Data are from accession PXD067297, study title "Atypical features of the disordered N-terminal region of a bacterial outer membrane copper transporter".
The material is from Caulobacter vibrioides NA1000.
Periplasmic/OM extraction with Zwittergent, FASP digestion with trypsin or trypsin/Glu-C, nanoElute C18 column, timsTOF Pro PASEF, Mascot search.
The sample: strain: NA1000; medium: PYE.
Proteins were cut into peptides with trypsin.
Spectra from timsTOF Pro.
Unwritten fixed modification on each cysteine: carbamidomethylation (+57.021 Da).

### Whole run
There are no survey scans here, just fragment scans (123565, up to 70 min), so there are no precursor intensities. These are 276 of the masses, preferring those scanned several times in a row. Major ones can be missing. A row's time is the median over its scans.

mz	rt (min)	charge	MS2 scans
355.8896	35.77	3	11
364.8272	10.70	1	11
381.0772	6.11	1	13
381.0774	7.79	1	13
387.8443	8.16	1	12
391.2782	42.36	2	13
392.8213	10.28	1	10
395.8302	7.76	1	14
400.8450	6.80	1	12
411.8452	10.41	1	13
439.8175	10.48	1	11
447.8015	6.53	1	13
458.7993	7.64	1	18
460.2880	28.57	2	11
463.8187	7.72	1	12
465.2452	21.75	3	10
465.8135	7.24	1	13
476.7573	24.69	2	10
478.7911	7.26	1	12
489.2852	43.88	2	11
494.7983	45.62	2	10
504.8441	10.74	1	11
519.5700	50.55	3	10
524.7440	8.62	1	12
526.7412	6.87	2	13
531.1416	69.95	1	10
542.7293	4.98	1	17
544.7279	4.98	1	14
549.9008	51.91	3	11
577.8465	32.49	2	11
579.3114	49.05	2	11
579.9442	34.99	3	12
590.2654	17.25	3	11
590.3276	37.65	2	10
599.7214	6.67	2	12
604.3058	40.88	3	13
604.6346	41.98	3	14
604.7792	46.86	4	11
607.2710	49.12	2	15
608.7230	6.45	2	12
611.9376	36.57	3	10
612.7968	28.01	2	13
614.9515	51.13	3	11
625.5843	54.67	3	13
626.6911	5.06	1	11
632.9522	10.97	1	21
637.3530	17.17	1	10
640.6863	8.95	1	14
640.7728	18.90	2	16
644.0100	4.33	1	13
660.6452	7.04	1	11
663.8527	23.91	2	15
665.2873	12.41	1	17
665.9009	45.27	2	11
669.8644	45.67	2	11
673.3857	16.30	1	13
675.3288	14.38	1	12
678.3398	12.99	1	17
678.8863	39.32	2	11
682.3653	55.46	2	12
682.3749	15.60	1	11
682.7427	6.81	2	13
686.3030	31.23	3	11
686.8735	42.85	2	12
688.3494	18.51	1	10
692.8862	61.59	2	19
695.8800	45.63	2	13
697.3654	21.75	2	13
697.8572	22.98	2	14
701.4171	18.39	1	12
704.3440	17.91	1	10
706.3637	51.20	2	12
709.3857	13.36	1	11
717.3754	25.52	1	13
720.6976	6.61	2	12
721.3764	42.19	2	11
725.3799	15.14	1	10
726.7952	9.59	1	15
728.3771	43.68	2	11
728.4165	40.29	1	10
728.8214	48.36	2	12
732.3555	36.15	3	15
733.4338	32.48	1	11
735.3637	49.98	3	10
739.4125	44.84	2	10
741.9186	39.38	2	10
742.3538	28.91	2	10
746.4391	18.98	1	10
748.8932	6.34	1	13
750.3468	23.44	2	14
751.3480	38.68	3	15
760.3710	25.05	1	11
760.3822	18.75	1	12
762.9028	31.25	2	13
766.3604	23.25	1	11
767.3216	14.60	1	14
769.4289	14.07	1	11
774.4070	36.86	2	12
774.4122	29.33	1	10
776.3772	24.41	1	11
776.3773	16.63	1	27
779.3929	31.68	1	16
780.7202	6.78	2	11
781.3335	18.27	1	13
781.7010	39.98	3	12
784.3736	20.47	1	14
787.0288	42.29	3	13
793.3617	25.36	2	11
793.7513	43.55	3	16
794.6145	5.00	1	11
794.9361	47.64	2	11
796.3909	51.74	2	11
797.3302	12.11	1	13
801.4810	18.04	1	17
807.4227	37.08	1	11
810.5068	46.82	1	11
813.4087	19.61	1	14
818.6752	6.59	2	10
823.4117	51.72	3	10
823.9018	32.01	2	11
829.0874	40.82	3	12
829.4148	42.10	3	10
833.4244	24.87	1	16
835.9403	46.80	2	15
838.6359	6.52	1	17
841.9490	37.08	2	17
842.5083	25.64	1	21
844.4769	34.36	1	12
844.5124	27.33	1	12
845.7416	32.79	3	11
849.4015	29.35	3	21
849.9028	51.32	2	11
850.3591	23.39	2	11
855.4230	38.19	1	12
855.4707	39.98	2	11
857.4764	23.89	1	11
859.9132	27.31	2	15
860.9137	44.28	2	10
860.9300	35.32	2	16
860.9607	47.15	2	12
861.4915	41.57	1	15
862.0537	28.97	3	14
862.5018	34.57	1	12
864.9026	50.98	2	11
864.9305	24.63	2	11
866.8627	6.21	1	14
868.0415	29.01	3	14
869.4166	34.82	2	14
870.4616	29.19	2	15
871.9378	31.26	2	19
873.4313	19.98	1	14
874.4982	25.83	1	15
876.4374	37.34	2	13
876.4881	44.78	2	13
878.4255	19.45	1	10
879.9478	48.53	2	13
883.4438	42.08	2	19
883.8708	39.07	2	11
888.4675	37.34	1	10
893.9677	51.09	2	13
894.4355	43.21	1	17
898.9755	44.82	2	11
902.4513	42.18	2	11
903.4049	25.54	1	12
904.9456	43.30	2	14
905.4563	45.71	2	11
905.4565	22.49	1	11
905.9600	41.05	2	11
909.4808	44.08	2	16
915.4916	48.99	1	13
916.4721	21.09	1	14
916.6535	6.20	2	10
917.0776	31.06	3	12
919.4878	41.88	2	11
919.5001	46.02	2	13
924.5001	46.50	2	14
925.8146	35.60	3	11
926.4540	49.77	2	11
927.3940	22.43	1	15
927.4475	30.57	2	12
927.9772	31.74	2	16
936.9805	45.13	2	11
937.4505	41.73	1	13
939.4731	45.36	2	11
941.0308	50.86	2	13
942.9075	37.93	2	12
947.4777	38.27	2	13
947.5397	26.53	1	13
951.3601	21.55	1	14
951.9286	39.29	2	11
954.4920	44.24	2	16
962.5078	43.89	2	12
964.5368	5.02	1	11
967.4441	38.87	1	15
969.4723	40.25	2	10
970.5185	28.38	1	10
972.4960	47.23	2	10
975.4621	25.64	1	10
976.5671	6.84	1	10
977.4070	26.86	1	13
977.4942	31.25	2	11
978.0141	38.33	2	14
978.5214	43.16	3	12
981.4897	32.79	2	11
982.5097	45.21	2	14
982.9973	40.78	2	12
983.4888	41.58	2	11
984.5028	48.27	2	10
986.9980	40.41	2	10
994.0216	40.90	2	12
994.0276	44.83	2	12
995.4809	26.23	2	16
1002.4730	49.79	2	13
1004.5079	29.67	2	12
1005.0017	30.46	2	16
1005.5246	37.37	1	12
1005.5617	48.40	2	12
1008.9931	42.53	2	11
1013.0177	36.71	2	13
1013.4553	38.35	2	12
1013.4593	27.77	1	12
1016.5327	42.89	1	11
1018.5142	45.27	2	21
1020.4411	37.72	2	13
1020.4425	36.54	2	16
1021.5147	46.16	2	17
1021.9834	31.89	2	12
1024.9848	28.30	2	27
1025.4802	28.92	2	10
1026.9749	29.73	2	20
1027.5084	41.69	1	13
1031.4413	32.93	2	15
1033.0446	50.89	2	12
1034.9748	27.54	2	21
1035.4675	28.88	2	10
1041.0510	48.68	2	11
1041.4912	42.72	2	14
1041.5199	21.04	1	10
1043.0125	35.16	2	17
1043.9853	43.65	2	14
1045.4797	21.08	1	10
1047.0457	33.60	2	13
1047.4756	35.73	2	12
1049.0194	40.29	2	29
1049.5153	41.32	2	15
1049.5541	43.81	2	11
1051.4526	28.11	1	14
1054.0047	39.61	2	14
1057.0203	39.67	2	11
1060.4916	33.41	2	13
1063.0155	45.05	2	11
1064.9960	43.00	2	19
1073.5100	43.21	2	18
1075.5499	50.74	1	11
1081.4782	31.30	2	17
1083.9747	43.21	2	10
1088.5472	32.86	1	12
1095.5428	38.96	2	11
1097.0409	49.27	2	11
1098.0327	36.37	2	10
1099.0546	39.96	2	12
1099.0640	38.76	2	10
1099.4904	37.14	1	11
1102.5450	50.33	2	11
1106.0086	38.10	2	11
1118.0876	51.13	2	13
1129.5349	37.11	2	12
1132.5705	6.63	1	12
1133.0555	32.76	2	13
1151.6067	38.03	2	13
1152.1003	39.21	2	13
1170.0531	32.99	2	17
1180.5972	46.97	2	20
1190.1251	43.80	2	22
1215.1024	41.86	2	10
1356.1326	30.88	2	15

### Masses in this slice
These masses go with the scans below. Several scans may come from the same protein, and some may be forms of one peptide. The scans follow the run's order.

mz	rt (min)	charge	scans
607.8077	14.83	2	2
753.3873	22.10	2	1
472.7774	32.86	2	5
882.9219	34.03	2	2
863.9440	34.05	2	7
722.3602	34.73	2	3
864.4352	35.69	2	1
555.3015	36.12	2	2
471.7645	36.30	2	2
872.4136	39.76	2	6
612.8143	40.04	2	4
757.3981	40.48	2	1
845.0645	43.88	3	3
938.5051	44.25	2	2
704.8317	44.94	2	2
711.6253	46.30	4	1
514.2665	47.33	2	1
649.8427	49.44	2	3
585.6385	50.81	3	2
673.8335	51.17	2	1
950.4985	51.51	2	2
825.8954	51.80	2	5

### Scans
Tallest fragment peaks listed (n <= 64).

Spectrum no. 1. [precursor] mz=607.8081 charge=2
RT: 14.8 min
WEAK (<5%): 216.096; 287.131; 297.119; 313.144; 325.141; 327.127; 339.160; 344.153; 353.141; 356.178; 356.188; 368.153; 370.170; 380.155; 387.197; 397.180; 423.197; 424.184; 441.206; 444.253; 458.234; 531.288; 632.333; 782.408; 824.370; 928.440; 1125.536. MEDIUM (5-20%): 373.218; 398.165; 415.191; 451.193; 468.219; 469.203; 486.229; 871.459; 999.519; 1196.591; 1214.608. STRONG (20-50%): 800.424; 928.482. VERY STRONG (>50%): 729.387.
Peptide: TNAGAAPTSAPTR [near certain, 99%]
Peak identities: [(216.096, "b2+"), (287.131, "b3+"), (327.127, "b4-NH3+"), (344.153, "b4+"), (356.188, "y3-NH3+"), (373.218, "y3+"), (387.197, "a5+"), (397.180, "b5-H2O+"), (398.165, "b5-NH3+"), (415.191, "b5+"), (444.253, "y4+"), (458.234, "a6+"), (468.219, "b6-H2O+"), (469.203, "b6-NH3+"), (486.229, "b6+"), (531.288, "y5+"), (632.333, "y6+"), (729.387, "y7+"), (782.408, "y8-H2O+"), (800.424, "y8+"), (871.459, "y9+"), (928.482, "y10+"), (999.519, "y11+"), (1214.608, "parent+")]

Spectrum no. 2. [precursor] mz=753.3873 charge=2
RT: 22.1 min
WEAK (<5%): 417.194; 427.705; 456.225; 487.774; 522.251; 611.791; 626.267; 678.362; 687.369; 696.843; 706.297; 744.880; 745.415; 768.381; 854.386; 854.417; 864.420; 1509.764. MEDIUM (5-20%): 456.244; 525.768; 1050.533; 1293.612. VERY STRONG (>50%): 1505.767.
Peptide: LVAGDPVSGHRPSVD [very likely, 90%]
Peak identities: [(417.194, "y4+"), (427.705, "y8++"), (456.244, "b5+"), (525.768, "y10++"), (611.791, "y12++"), (678.362, "b14-NH3++"), (696.843, "y14++"), (744.880, "parent-NH3++"), (854.417, "y8+"), (1050.533, "y10+"), (1293.612, "y13+"), (1505.767, "parent+")]

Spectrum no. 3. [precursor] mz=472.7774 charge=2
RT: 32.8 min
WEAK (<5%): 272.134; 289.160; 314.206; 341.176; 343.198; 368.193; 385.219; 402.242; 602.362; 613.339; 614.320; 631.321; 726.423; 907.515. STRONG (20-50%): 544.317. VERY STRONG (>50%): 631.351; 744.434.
Peptide: SLISAALNR [near certain, 99%]
Peak identities: [(272.134, "y2-NH3+"), (289.160, "y2+"), (314.206, "b3+"), (343.198, "internal ISAA"), (385.219, "y3-NH3+"), (402.242, "y3+"), (544.317, "y5+"), (613.339, "y6-H2O+"), (614.320, "y6-NH3+"), (631.351, "y6+"), (726.423, "y7-H2O+"), (744.434, "y7+")]

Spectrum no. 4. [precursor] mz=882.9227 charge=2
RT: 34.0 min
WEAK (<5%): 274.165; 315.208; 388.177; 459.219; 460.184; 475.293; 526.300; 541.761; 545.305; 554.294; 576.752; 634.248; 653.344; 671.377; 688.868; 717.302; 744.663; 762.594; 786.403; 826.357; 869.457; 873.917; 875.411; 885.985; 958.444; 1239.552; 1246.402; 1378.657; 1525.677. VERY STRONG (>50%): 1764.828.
Peptide: TASGAALVDGNPFPNAPK + a potassium ion in place of a proton (+37.956 Da) (site open) [toss-up, 40%]; else another sequence or form [toss-up, 60%]
Peak identities: [(315.208, "y3+"), (388.177, "b5+"), (459.219, "b6+"), (526.300, "y5+"), (554.294, "b7-H2O+"), (671.377, "b8+"), (873.917, "parent-H2O++"), (1239.552, "b13+")]

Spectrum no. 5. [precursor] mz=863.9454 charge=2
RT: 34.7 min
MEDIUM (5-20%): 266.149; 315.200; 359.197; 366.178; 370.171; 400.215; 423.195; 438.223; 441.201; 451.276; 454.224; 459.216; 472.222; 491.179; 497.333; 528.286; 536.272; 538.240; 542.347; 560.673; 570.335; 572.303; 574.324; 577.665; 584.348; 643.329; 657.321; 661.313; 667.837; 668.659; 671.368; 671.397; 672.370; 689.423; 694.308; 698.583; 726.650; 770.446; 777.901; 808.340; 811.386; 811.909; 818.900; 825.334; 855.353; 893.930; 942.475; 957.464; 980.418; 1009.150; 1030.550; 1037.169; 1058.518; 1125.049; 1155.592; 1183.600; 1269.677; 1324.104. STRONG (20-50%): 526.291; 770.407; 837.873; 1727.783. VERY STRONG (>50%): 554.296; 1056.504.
Peptide: TASGAALVDGNPFPNAPK [very likely, 90%]
Peak identities: [(315.200, "y3+"), (370.171, "b5-H2O+"), (441.201, "b6-H2O+"), (459.216, "b6+"), (526.291, "y5+"), (554.296, "b7-H2O+"), (572.303, "b7+"), (671.368, "b8+"), (770.407, "y7+"), (777.901, "y16++"), (957.464, "b11+"), (1056.504, "y10+"), (1155.592, "y11+")]

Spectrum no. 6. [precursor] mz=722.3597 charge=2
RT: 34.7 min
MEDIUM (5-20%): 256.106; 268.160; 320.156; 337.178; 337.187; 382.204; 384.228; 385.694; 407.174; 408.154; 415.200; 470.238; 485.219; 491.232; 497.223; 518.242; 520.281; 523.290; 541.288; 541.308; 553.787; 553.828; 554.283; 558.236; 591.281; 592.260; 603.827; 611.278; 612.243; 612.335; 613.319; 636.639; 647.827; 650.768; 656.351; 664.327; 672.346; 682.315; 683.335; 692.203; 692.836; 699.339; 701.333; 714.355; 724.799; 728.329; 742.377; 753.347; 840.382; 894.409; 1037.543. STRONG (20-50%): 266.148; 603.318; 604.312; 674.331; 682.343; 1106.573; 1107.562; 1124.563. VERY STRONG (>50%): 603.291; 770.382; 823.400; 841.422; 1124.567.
Peptide: VLSGPNMAAPVSVSD [very likely, 90%]
Peak identities: [(407.174, "y4+"), (603.291, "y6+"), (674.331, "y7+"), (682.315, "b7-NH3+"), (699.339, "b7+"), (753.347, "b8-NH3+"), (770.382, "b8+"), (823.400, "b9-H2O+"), (841.422, "b9+"), (1037.543, "b11+"), (1106.573, "b12-H2O+"), (1107.562, "b12-NH3+"), (1124.567, "b12+")]

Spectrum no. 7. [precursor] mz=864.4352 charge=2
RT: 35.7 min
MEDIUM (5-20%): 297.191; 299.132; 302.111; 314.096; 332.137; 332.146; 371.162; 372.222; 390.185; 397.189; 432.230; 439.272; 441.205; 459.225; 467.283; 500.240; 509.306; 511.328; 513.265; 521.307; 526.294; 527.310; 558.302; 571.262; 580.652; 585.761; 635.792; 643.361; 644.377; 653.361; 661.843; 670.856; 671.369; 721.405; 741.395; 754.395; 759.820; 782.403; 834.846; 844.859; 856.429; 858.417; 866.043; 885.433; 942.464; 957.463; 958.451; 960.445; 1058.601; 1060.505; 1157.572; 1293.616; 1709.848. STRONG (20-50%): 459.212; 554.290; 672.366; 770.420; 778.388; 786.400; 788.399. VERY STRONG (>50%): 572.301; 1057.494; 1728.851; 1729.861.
Relative to scan 5, this peptide measures about 0.98 Da heavier. The peaks in common include that scan's b6+, b7+, b8+, y5+ and y7+. Shifted by that mass, divided by the ion's charge: scan 5's b11+ to 958.451, y10+ to 1057.494, y16++ to 778.388.
Peptide: TASGAALVDGN[+0.9840]PFPNAPK [near certain, 98%]
Peak identities: [(297.191, "y3-H2O+"), (299.132, "b4-H2O+"), (441.205, "b6-H2O+"), (459.225, "b6+"), (526.294, "y5+"), (554.290, "b7-H2O+"), (572.301, "b7+"), (653.361, "b8-H2O+"), (661.843, "y13-H2O++"), (670.856, "y13++"), (671.369, "b8+"), (770.420, "y7+"), (778.388, "y16++"), (786.400, "b9+"), (885.433, "y8+"), (942.464, "y9+"), (958.451, "b11+"), (1057.494, "y10+")]

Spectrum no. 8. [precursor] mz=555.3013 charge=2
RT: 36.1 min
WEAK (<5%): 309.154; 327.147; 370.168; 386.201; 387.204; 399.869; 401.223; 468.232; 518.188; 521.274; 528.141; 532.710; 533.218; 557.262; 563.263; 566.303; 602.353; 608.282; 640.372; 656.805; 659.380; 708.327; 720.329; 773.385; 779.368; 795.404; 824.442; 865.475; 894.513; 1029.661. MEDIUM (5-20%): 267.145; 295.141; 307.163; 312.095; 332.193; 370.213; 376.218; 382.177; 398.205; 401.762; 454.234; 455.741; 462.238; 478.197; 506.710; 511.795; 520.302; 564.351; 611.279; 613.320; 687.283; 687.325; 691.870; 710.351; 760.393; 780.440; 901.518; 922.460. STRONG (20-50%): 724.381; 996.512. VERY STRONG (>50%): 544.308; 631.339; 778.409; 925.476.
Peptide: IAFFSPASAAK [near certain, 99%]
Peak identities: [(295.141, "internal FF"), (332.193, "b3+"), (376.218, "y4+"), (382.177, "internal FFS"), (398.205, "internal PASAA"), (454.234, "y9-H2O++"), (544.308, "y6+"), (631.339, "y7+"), (760.393, "y8-H2O+"), (778.409, "y8+"), (925.476, "y9+"), (996.512, "y10+")]

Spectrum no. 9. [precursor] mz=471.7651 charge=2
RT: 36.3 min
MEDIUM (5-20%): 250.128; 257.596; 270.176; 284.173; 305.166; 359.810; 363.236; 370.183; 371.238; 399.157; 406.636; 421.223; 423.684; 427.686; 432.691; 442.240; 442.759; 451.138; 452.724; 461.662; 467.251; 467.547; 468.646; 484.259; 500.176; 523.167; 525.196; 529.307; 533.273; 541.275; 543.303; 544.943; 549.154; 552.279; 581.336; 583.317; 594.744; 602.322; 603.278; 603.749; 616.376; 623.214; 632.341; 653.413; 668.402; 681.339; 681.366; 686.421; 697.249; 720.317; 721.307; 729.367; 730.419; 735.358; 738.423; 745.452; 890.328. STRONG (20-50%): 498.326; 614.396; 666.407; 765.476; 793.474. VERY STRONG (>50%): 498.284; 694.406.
Peptide: LRPMPVVM [long shot, 25%]; else another sequence or form [likely, 75%]
Peak identities: [(498.284, "b4+"), (694.406, "b6+"), (765.476, "a7+"), (793.474, "b7+")]

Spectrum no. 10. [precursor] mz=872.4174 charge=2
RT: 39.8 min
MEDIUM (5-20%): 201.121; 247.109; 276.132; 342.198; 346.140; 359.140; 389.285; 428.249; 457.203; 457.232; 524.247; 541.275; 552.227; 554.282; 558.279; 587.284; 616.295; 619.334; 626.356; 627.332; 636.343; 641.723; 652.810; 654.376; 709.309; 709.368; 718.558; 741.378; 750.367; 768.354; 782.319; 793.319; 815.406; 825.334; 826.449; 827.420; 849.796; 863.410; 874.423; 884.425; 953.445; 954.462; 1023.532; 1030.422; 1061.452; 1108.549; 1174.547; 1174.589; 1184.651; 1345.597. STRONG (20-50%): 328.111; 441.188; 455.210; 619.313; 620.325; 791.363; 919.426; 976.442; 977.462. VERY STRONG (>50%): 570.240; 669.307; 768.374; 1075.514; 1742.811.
Peptide: DPDIEVVGGAGDPFEAR [very likely, 90%]
Peak identities: [(328.111, "b3+"), (455.210, "internal PDIE"), (552.227, "b5-H2O+"), (554.282, "internal PDIEV"), (570.240, "b5+"), (619.313, "y5+"), (669.307, "b6+"), (750.367, "b7-H2O+"), (768.374, "b7+"), (791.363, "y7+"), (863.410, "parent-H2O++"), (919.426, "y9+"), (953.445, "b10+"), (976.442, "y10+"), (1075.514, "y11+"), (1174.589, "y12+")]

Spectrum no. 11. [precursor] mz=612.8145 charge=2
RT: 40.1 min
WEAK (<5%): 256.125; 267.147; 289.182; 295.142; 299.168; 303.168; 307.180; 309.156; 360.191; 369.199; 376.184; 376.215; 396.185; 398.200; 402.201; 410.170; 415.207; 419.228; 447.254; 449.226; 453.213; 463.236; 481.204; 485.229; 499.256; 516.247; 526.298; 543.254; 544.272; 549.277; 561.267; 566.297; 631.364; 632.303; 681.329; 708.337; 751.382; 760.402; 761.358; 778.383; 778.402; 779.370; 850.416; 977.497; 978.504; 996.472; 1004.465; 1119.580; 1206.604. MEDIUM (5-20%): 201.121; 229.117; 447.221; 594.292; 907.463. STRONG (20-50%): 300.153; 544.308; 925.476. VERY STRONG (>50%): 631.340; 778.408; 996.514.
Against scan 8, the neutral mass is about 115.03 Da heavier. The peaks in common include scan 8's y4+, y6+, y7+, y8+, y9+ and y10+. Shifted by that mass: scan 8's b3+ to 447.221 (b4+ here).
Peptide: DIAFFSPASAAK [near certain, 99%]
Peak identities: [(201.121, "a2+"), (229.117, "b2+"), (267.147, "internal FF-CO"), (289.182, "y3+"), (295.142, "internal FF"), (300.153, "b3+"), (376.215, "y4+"), (398.200, "internal PASAA"), (419.228, "a4+"), (447.221, "b4+"), (447.254, "y5+"), (453.213, "internal AFFS"), (463.236, "y9++"), (526.298, "y6-H2O+"), (544.308, "y6+"), (566.297, "a5+"), (594.292, "b5+"), (631.340, "y7+"), (681.329, "b6+"), (760.402, "y8-H2O+"), (778.383, "b7+"), (778.408, "y8+"), (907.463, "y9-H2O+"), (925.476, "y9+"), (978.504, "y10-H2O+"), (996.514, "y10+")]

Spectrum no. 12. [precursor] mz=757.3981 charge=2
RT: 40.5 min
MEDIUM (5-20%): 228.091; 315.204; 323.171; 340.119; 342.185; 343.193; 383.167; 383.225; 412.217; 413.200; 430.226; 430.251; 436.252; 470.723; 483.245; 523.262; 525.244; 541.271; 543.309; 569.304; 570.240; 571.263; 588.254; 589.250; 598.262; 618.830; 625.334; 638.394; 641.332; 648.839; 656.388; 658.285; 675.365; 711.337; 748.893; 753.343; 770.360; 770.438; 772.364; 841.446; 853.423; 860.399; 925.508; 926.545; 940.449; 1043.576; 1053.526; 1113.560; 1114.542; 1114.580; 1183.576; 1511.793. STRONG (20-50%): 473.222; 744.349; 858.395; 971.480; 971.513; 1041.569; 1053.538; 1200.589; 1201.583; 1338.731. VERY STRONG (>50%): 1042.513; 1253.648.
Against scan 3, the neutral mass is about 569.24 Da heavier. Moved by the same mass: that scan's y2+ to 858.395 (y7+ here), y3+ to 971.480 (y8+ here), y5+ to 1113.560 (y10+ here), y6+ to 1200.589 (y11+ here).
Peptide: SLISAALNRDPDIE [near certain, 99%]
Peak identities: [(383.225, "b4-H2O+"), (473.222, "y4+"), (543.309, "b6+"), (570.240, "y5-H2O+"), (588.254, "y5+"), (638.394, "b7-H2O+"), (656.388, "b7+"), (675.365, "b13-NH3++"), (744.349, "y6+"), (748.893, "parent-NH3++"), (770.438, "b8+"), (858.395, "y7+"), (926.545, "b9+"), (971.480, "y8+"), (1041.569, "b10+"), (1042.513, "y9+"), (1113.560, "y10+"), (1183.576, "y11-NH3+"), (1200.589, "y11+"), (1201.583, "y11+ isotope"), (1253.648, "b12+")]

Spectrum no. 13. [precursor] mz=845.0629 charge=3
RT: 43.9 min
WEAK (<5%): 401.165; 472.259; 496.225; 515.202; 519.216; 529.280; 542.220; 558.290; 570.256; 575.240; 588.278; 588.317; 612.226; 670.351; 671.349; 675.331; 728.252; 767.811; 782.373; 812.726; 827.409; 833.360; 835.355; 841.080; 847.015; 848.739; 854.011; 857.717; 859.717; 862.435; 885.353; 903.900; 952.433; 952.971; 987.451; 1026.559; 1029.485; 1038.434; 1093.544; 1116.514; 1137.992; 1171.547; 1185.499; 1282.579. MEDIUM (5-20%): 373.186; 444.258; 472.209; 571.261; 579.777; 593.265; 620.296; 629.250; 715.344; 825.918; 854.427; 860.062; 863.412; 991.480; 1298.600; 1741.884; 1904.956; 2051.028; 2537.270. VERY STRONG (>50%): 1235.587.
Peptide: GDIDGGNPTGPGFIPFQSDTQDGIK [very likely, 90%]
Peak identities: [(373.186, "internal PFQ"), (401.165, "b4+"), (515.202, "b6+"), (612.226, "b7-NH3+"), (629.250, "b7+"), (863.412, "y8+"), (952.971, "y18++"), (991.480, "y9+"), (1029.485, "y20-H2O++"), (1038.434, "b12+"), (1185.499, "b13+"), (1235.587, "y11+"), (1298.600, "b14+"), (1904.956, "y18+")]

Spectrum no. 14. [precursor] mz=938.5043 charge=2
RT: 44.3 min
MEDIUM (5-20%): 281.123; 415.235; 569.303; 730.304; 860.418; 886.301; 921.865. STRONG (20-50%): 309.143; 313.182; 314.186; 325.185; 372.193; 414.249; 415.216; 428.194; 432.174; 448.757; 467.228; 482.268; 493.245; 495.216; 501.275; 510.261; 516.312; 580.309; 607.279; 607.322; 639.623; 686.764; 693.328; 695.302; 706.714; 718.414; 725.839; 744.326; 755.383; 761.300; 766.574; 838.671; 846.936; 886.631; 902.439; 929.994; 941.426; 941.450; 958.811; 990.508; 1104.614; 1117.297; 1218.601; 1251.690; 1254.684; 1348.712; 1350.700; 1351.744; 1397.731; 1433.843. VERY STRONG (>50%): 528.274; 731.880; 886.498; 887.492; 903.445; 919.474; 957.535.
Peptide: AIQTNPFFAPATTLQQK [near certain, 99%]
Peak identities: [(313.182, "b3+"), (510.261, "b5-H2O+"), (516.312, "y4+"), (528.274, "b5+"), (607.322, "b6-H2O+"), (718.414, "y6+"), (731.880, "y13++"), (755.383, "b7-NH3+"), (886.498, "y8+"), (902.439, "b8-NH3+"), (919.474, "b8+"), (929.994, "parent-NH3++"), (957.535, "y9+"), (990.508, "b9+"), (1104.614, "y10+"), (1251.690, "y11+"), (1348.712, "y12+")]

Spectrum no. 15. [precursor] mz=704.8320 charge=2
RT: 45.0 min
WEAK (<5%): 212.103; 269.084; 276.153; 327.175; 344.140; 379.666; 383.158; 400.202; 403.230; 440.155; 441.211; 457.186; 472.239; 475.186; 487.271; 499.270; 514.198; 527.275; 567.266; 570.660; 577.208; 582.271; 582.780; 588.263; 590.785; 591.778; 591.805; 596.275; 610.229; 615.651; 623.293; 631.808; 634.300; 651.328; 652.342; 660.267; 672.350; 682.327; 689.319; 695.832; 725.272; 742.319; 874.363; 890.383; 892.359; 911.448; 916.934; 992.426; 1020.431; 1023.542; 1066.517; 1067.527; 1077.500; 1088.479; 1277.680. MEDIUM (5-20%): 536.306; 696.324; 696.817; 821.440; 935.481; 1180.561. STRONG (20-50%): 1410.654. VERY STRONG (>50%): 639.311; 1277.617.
Peptide: MPNMNGIDFLEK [near certain, 99%]
Peak identities: [(212.103, "internal PN"), (276.153, "y2+"), (457.186, "internal PNMN"), (536.306, "y4+"), (582.271, "y10-NH3++"), (590.785, "y10++"), (634.300, "y5-NH3+"), (639.311, "y11++"), (651.328, "y5+"), (695.832, "parent-H2O++"), (696.324, "parent-NH3++"), (821.440, "y7+"), (935.481, "y8+"), (992.426, "a9+"), (1020.431, "b9+"), (1066.517, "y9+"), (1067.527, "y9+ isotope"), (1180.561, "y10+"), (1277.617, "y11+")]

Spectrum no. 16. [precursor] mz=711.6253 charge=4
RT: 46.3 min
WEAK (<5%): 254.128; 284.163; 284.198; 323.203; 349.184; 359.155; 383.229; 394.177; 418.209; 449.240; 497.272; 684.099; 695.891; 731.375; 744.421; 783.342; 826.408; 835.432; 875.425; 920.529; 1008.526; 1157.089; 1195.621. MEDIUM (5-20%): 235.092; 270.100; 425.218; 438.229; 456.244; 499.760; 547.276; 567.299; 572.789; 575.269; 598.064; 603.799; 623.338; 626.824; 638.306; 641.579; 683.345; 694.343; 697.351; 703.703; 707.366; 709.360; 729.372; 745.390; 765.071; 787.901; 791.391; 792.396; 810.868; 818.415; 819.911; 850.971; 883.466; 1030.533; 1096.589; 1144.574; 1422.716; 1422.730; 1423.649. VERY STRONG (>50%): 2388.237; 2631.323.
Against scan 2, this peptide measures about 1337.71 Da heavier. The peaks in common include that scan's b5+. Moved by the same mass: that scan's y10+ to 2388.237 (y23+ here), y13+ to 2631.323 (y26+ here).
Peptide: LVAGDPVSGHRPSVDVLFNSVAHAVGDK [very likely, 90%]
Peak identities: [(284.198, "b3+"), (323.203, "b4-H2O+"), (349.184, "y7++"), (425.218, "b13+++"), (438.229, "b5-H2O+"), (456.244, "b5+"), (567.299, "b17+++"), (572.789, "y11++"), (683.345, "b20+++"), (697.351, "y7+"), (707.366, "parent-NH3++++"), (731.375, "y21+++"), (883.466, "y9+"), (1144.574, "y11+"), (2388.237, "y23+"), (2631.323, "y26+")]

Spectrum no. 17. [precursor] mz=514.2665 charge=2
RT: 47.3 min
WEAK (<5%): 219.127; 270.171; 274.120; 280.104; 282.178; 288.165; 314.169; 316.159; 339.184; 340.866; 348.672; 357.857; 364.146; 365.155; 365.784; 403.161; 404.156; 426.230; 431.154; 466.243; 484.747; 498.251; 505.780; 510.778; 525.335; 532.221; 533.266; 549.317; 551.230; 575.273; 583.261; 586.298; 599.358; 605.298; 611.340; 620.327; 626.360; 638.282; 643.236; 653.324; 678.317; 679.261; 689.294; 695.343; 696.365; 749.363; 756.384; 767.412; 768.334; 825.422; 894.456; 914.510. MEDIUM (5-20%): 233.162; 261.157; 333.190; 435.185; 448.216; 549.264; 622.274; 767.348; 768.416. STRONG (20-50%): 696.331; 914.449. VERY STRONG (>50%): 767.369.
Peptide: LFAFTDWK [near certain, 99%]
Peak identities: [(233.162, "a2+"), (261.157, "b2+"), (333.190, "y2+"), (348.672, "y5++"), (364.146, "internal FTD"), (403.161, "internal TDW"), (435.185, "internal AFTD"), (448.216, "y3+"), (549.264, "y4+"), (678.317, "y5-H2O+"), (695.343, "b6+"), (696.331, "y5+"), (749.363, "y6-H2O+"), (767.369, "y6+"), (914.449, "y7+")]

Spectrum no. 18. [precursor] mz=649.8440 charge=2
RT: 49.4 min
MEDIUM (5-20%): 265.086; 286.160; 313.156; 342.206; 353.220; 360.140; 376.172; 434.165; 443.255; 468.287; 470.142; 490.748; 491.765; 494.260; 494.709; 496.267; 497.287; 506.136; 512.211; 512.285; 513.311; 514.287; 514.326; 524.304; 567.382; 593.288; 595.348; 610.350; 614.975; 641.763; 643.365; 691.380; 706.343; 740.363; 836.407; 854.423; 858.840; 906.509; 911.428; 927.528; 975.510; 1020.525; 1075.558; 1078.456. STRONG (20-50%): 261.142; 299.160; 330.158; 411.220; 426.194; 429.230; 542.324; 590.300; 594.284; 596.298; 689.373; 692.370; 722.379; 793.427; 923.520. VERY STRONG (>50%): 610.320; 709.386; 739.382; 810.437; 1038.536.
Peptide: ALNPDVVTLDIE [likely, 65%]; else another sequence or form [long shot, 35%]
Peak identities: [(261.142, "y2+"), (376.172, "y3+"), (590.300, "y5+"), (593.288, "b6-NH3+"), (610.320, "b6+"), (689.373, "y6+"), (691.380, "b7-H2O+"), (692.370, "b7-NH3+"), (709.386, "b7+"), (810.437, "b8+"), (923.520, "b9+"), (1020.525, "b10-H2O+"), (1038.536, "b10+")]

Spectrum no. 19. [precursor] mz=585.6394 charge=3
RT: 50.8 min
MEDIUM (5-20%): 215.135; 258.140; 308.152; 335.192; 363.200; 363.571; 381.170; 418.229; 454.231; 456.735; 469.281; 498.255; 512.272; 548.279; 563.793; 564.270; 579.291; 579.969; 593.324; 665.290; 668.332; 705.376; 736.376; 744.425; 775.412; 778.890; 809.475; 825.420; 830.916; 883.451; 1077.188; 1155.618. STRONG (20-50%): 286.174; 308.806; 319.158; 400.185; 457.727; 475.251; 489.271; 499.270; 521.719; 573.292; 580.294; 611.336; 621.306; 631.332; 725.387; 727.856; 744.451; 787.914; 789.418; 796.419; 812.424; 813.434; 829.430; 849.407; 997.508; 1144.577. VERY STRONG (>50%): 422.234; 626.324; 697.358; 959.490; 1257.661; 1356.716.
Relative to scan 16, this peptide measures about 1088.58 Da lighter. The peaks in common include scan 16's y7+, y9+ and y11+.
Peptide: PSVDVLFNSVAHAVGDK [near certain, 99%]
Peak identities: [(319.158, "y3+"), (381.170, "b4-H2O+"), (418.229, "y4+"), (475.251, "internal DVLF"), (489.271, "y5+"), (498.255, "b5+"), (563.793, "y11-H2O++"), (564.270, "y11-NH3++"), (579.969, "parent-NH3+++"), (593.324, "b6-H2O+"), (611.336, "b6+"), (626.324, "y6+"), (697.358, "y7+"), (727.856, "y14-NH3++"), (736.376, "y14++"), (796.419, "y8+"), (829.430, "y16++"), (883.451, "y9+"), (959.490, "b9+"), (997.508, "y10+"), (1144.577, "y11+"), (1257.661, "y12+"), (1356.716, "y13+")]

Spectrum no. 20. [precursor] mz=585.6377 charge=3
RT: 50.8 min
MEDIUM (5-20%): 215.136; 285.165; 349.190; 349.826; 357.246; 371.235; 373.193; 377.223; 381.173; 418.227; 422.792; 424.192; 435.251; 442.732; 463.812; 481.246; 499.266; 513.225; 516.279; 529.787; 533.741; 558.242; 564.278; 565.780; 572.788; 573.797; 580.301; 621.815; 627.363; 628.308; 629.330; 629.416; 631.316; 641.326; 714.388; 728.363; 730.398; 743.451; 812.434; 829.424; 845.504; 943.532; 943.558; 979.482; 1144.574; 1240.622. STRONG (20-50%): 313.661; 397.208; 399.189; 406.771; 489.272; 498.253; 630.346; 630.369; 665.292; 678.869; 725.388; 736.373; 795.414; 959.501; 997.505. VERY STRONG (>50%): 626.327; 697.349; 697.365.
Same precursor as scan 19 and at about the same time. Recurring here: that scan's y4+, y5+, y6+, y7+, y10+, y11+, y14++ and y16++.
Peptide: PSVDVLFNSVAHAVGDK [near certain, 99%]
Peak identities: [(313.661, "y6++"), (349.190, "y7++"), (381.173, "b4-H2O+"), (399.189, "b4+"), (418.227, "y4+"), (489.272, "y5+"), (498.253, "b5+"), (499.266, "y10++"), (564.278, "y11-NH3++"), (572.788, "y11++"), (626.327, "y6+"), (629.330, "y12++"), (678.869, "y13++"), (697.365, "y7+"), (736.373, "y14++"), (829.424, "y16++"), (959.501, "b9+"), (979.482, "y10-H2O+"), (997.505, "y10+"), (1144.574, "y11+"), (1240.622, "y12-NH3+")]

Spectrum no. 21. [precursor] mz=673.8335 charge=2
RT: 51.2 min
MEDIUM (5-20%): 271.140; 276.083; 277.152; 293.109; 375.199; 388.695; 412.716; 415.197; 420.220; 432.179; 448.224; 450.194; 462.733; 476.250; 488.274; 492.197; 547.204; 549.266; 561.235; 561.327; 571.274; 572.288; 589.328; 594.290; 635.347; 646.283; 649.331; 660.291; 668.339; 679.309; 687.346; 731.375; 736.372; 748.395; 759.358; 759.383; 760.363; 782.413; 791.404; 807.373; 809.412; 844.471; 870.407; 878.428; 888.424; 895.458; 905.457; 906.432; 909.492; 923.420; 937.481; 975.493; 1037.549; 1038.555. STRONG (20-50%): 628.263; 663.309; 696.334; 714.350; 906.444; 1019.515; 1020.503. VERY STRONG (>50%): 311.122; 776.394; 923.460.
Peptide: VQGYTNLFLYE [near certain, 98%]
Peak identities: [(277.152, "internal LY"), (293.109, "y2-H2O+"), (311.122, "y2+"), (375.199, "internal NLF"), (448.224, "b4+"), (450.194, "internal QGYT"), (476.250, "internal TNLF"), (549.266, "b5+"), (571.274, "y4+"), (646.283, "b6-NH3+"), (663.309, "b6+"), (748.395, "a7+"), (759.358, "b7-NH3+"), (776.394, "b7+"), (905.457, "b8-H2O+"), (906.432, "b8-NH3+"), (923.460, "b8+"), (1019.515, "b9-NH3+")]

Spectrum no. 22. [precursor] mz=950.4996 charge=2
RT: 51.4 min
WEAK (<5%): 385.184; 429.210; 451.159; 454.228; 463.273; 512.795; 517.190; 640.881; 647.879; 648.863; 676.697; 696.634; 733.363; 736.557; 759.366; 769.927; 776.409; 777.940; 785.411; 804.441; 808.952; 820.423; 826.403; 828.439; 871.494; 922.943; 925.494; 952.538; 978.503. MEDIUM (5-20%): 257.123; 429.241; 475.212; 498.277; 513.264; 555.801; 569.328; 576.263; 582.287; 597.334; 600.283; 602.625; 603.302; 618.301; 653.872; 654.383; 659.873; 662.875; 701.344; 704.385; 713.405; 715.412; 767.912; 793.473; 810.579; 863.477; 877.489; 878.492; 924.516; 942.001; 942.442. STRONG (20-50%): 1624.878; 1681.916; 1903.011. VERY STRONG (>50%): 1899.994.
Peptide: LRPMPVVMVSTLTQAGAE [very likely, 85%]; else another sequence or form [long shot, 15%]
Peak identities: [(257.123, "internal QAG"), (475.212, "y5+"), (498.277, "b4+"), (555.801, "b10++"), (576.263, "y6+"), (597.334, "b11-H2O++"), (653.872, "b12-H2O++"), (662.875, "b12++"), (704.385, "b13-H2O++"), (713.405, "b13++"), (793.473, "b7+"), (804.441, "b15-NH3++"), (924.516, "b8+"), (942.001, "parent-NH3++"), (1624.878, "b15+"), (1681.916, "b16+"), (1899.994, "parent+")]

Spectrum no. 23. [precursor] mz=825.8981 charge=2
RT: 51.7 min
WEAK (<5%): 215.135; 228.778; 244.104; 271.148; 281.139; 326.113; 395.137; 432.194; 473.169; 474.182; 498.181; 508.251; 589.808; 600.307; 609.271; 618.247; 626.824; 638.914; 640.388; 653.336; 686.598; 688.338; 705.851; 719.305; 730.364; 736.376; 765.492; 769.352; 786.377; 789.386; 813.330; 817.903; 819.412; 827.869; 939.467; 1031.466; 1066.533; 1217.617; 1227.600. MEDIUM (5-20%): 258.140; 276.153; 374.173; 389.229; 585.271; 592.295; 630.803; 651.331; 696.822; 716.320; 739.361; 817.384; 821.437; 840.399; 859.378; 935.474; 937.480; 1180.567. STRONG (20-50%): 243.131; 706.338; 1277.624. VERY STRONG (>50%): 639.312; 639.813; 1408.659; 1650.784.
Relative to scan 15, the neutral mass is about 242.13 Da heavier. Shared peaks include scan 15's y2+, y5+, y7+, y8+, y9+, y10+, y11+ and y11++.
Peptide: IEMPNMNGIDFLEK [near certain, 99%]
Peak identities: [(243.131, "b2+"), (258.140, "y2-H2O+"), (276.153, "y2+"), (374.173, "b3+"), (474.182, "internal MPNM"), (585.271, "b5+"), (630.803, "y11-NH3++"), (639.312, "y11++"), (639.813, "y11++ isotope"), (651.331, "y5+"), (716.320, "b6+"), (769.352, "y13++"), (813.330, "b7-NH3+"), (817.384, "parent-NH3++"), (821.437, "y7+"), (935.474, "y8+"), (1066.533, "y9+"), (1180.567, "y10+"), (1277.624, "y11+"), (1408.659, "y12+"), (1650.784, "parent+")]

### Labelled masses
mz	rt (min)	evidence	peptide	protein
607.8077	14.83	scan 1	TNAGAAPTSAPTR	cheB1
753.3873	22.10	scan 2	LVAGDPVSGHRPSVD	cheB1
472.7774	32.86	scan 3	SLISAALNR	cheB1
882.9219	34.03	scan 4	TASGAALVDGNPFPNAPK with a potassium ion in place of a proton (+37.956 Da); the site is not settled (only a guess)	TonB-dependent receptor (A0A0H3C9P0), if the peptide is right
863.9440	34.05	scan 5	TASGAALVDGNPFPNAPK	TonB-dependent receptor (A0A0H3C9P0)
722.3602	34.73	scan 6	VLSGPNMAAPVSVSD	TonB-dependent receptor (A0A0H3C9P0)
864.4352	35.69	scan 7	TASGAALVDGN[+0.9840]PFPNAPK	TonB-dependent receptor (A0A0H3C9P0)
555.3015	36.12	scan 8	IAFFSPASAAK	TonB-dependent receptor (A0A0H3C9P0)
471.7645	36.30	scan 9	LRPMPVVM (only a guess)	cheB1, if the peptide is right
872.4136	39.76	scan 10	DPDIEVVGGAGDPFEAR	cheB1
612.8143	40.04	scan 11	DIAFFSPASAAK	TonB-dependent receptor (A0A0H3C9P0)
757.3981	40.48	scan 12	SLISAALNRDPDIE	cheB1
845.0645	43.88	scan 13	GDIDGGNPTGPGFIPFQSDTQDGIK	TonB-dependent receptor (A0A0H3C9P0)
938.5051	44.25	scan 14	AIQTNPFFAPATTLQQK	TonB-dependent receptor (A0A0H3C9P0)
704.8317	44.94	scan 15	MPNMNGIDFLEK	cheB1
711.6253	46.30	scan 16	LVAGDPVSGHRPSVDVLFNSVAHAVGDK	cheB1
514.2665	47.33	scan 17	LFAFTDWK	TonB-dependent receptor (A0A0H3C9P0)
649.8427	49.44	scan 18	ALNPDVVTLDIE (uncertain)	cheB1, if the peptide is right
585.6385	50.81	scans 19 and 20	PSVDVLFNSVAHAVGDK	cheB1
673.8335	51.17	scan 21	VQGYTNLFLYE	TonB-dependent receptor (A0A0H3C9P0)
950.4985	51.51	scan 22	LRPMPVVMVSTLTQAGAE	cheB1
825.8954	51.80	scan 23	IEMPNMNGIDFLEK	cheB1

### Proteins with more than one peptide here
- Scans 1, 2, 3, 10, 12, 15, 16, 19, 20, 22 and 23: 10 peptides of Protein-glutamate methylesterase/protein-glutamine glutaminase 1 (cheB1, O87717). These scans cover residues 17-42, 57-70, 74-91, 135-147 and 246-273 of its 344 residues. Scans 9 and 18 may belong here too.
- Scans 5, 6, 7, 8, 11, 13, 14, 17 and 21: 8 peptides of TonB-dependent receptor (CCNA_02048, A0A0H3C9P0). These scans cover residues 333-357, 390-406, 441-455, 491-502, 606-623 and 641-659 of its 726 residues. Scan 4 may belong here too.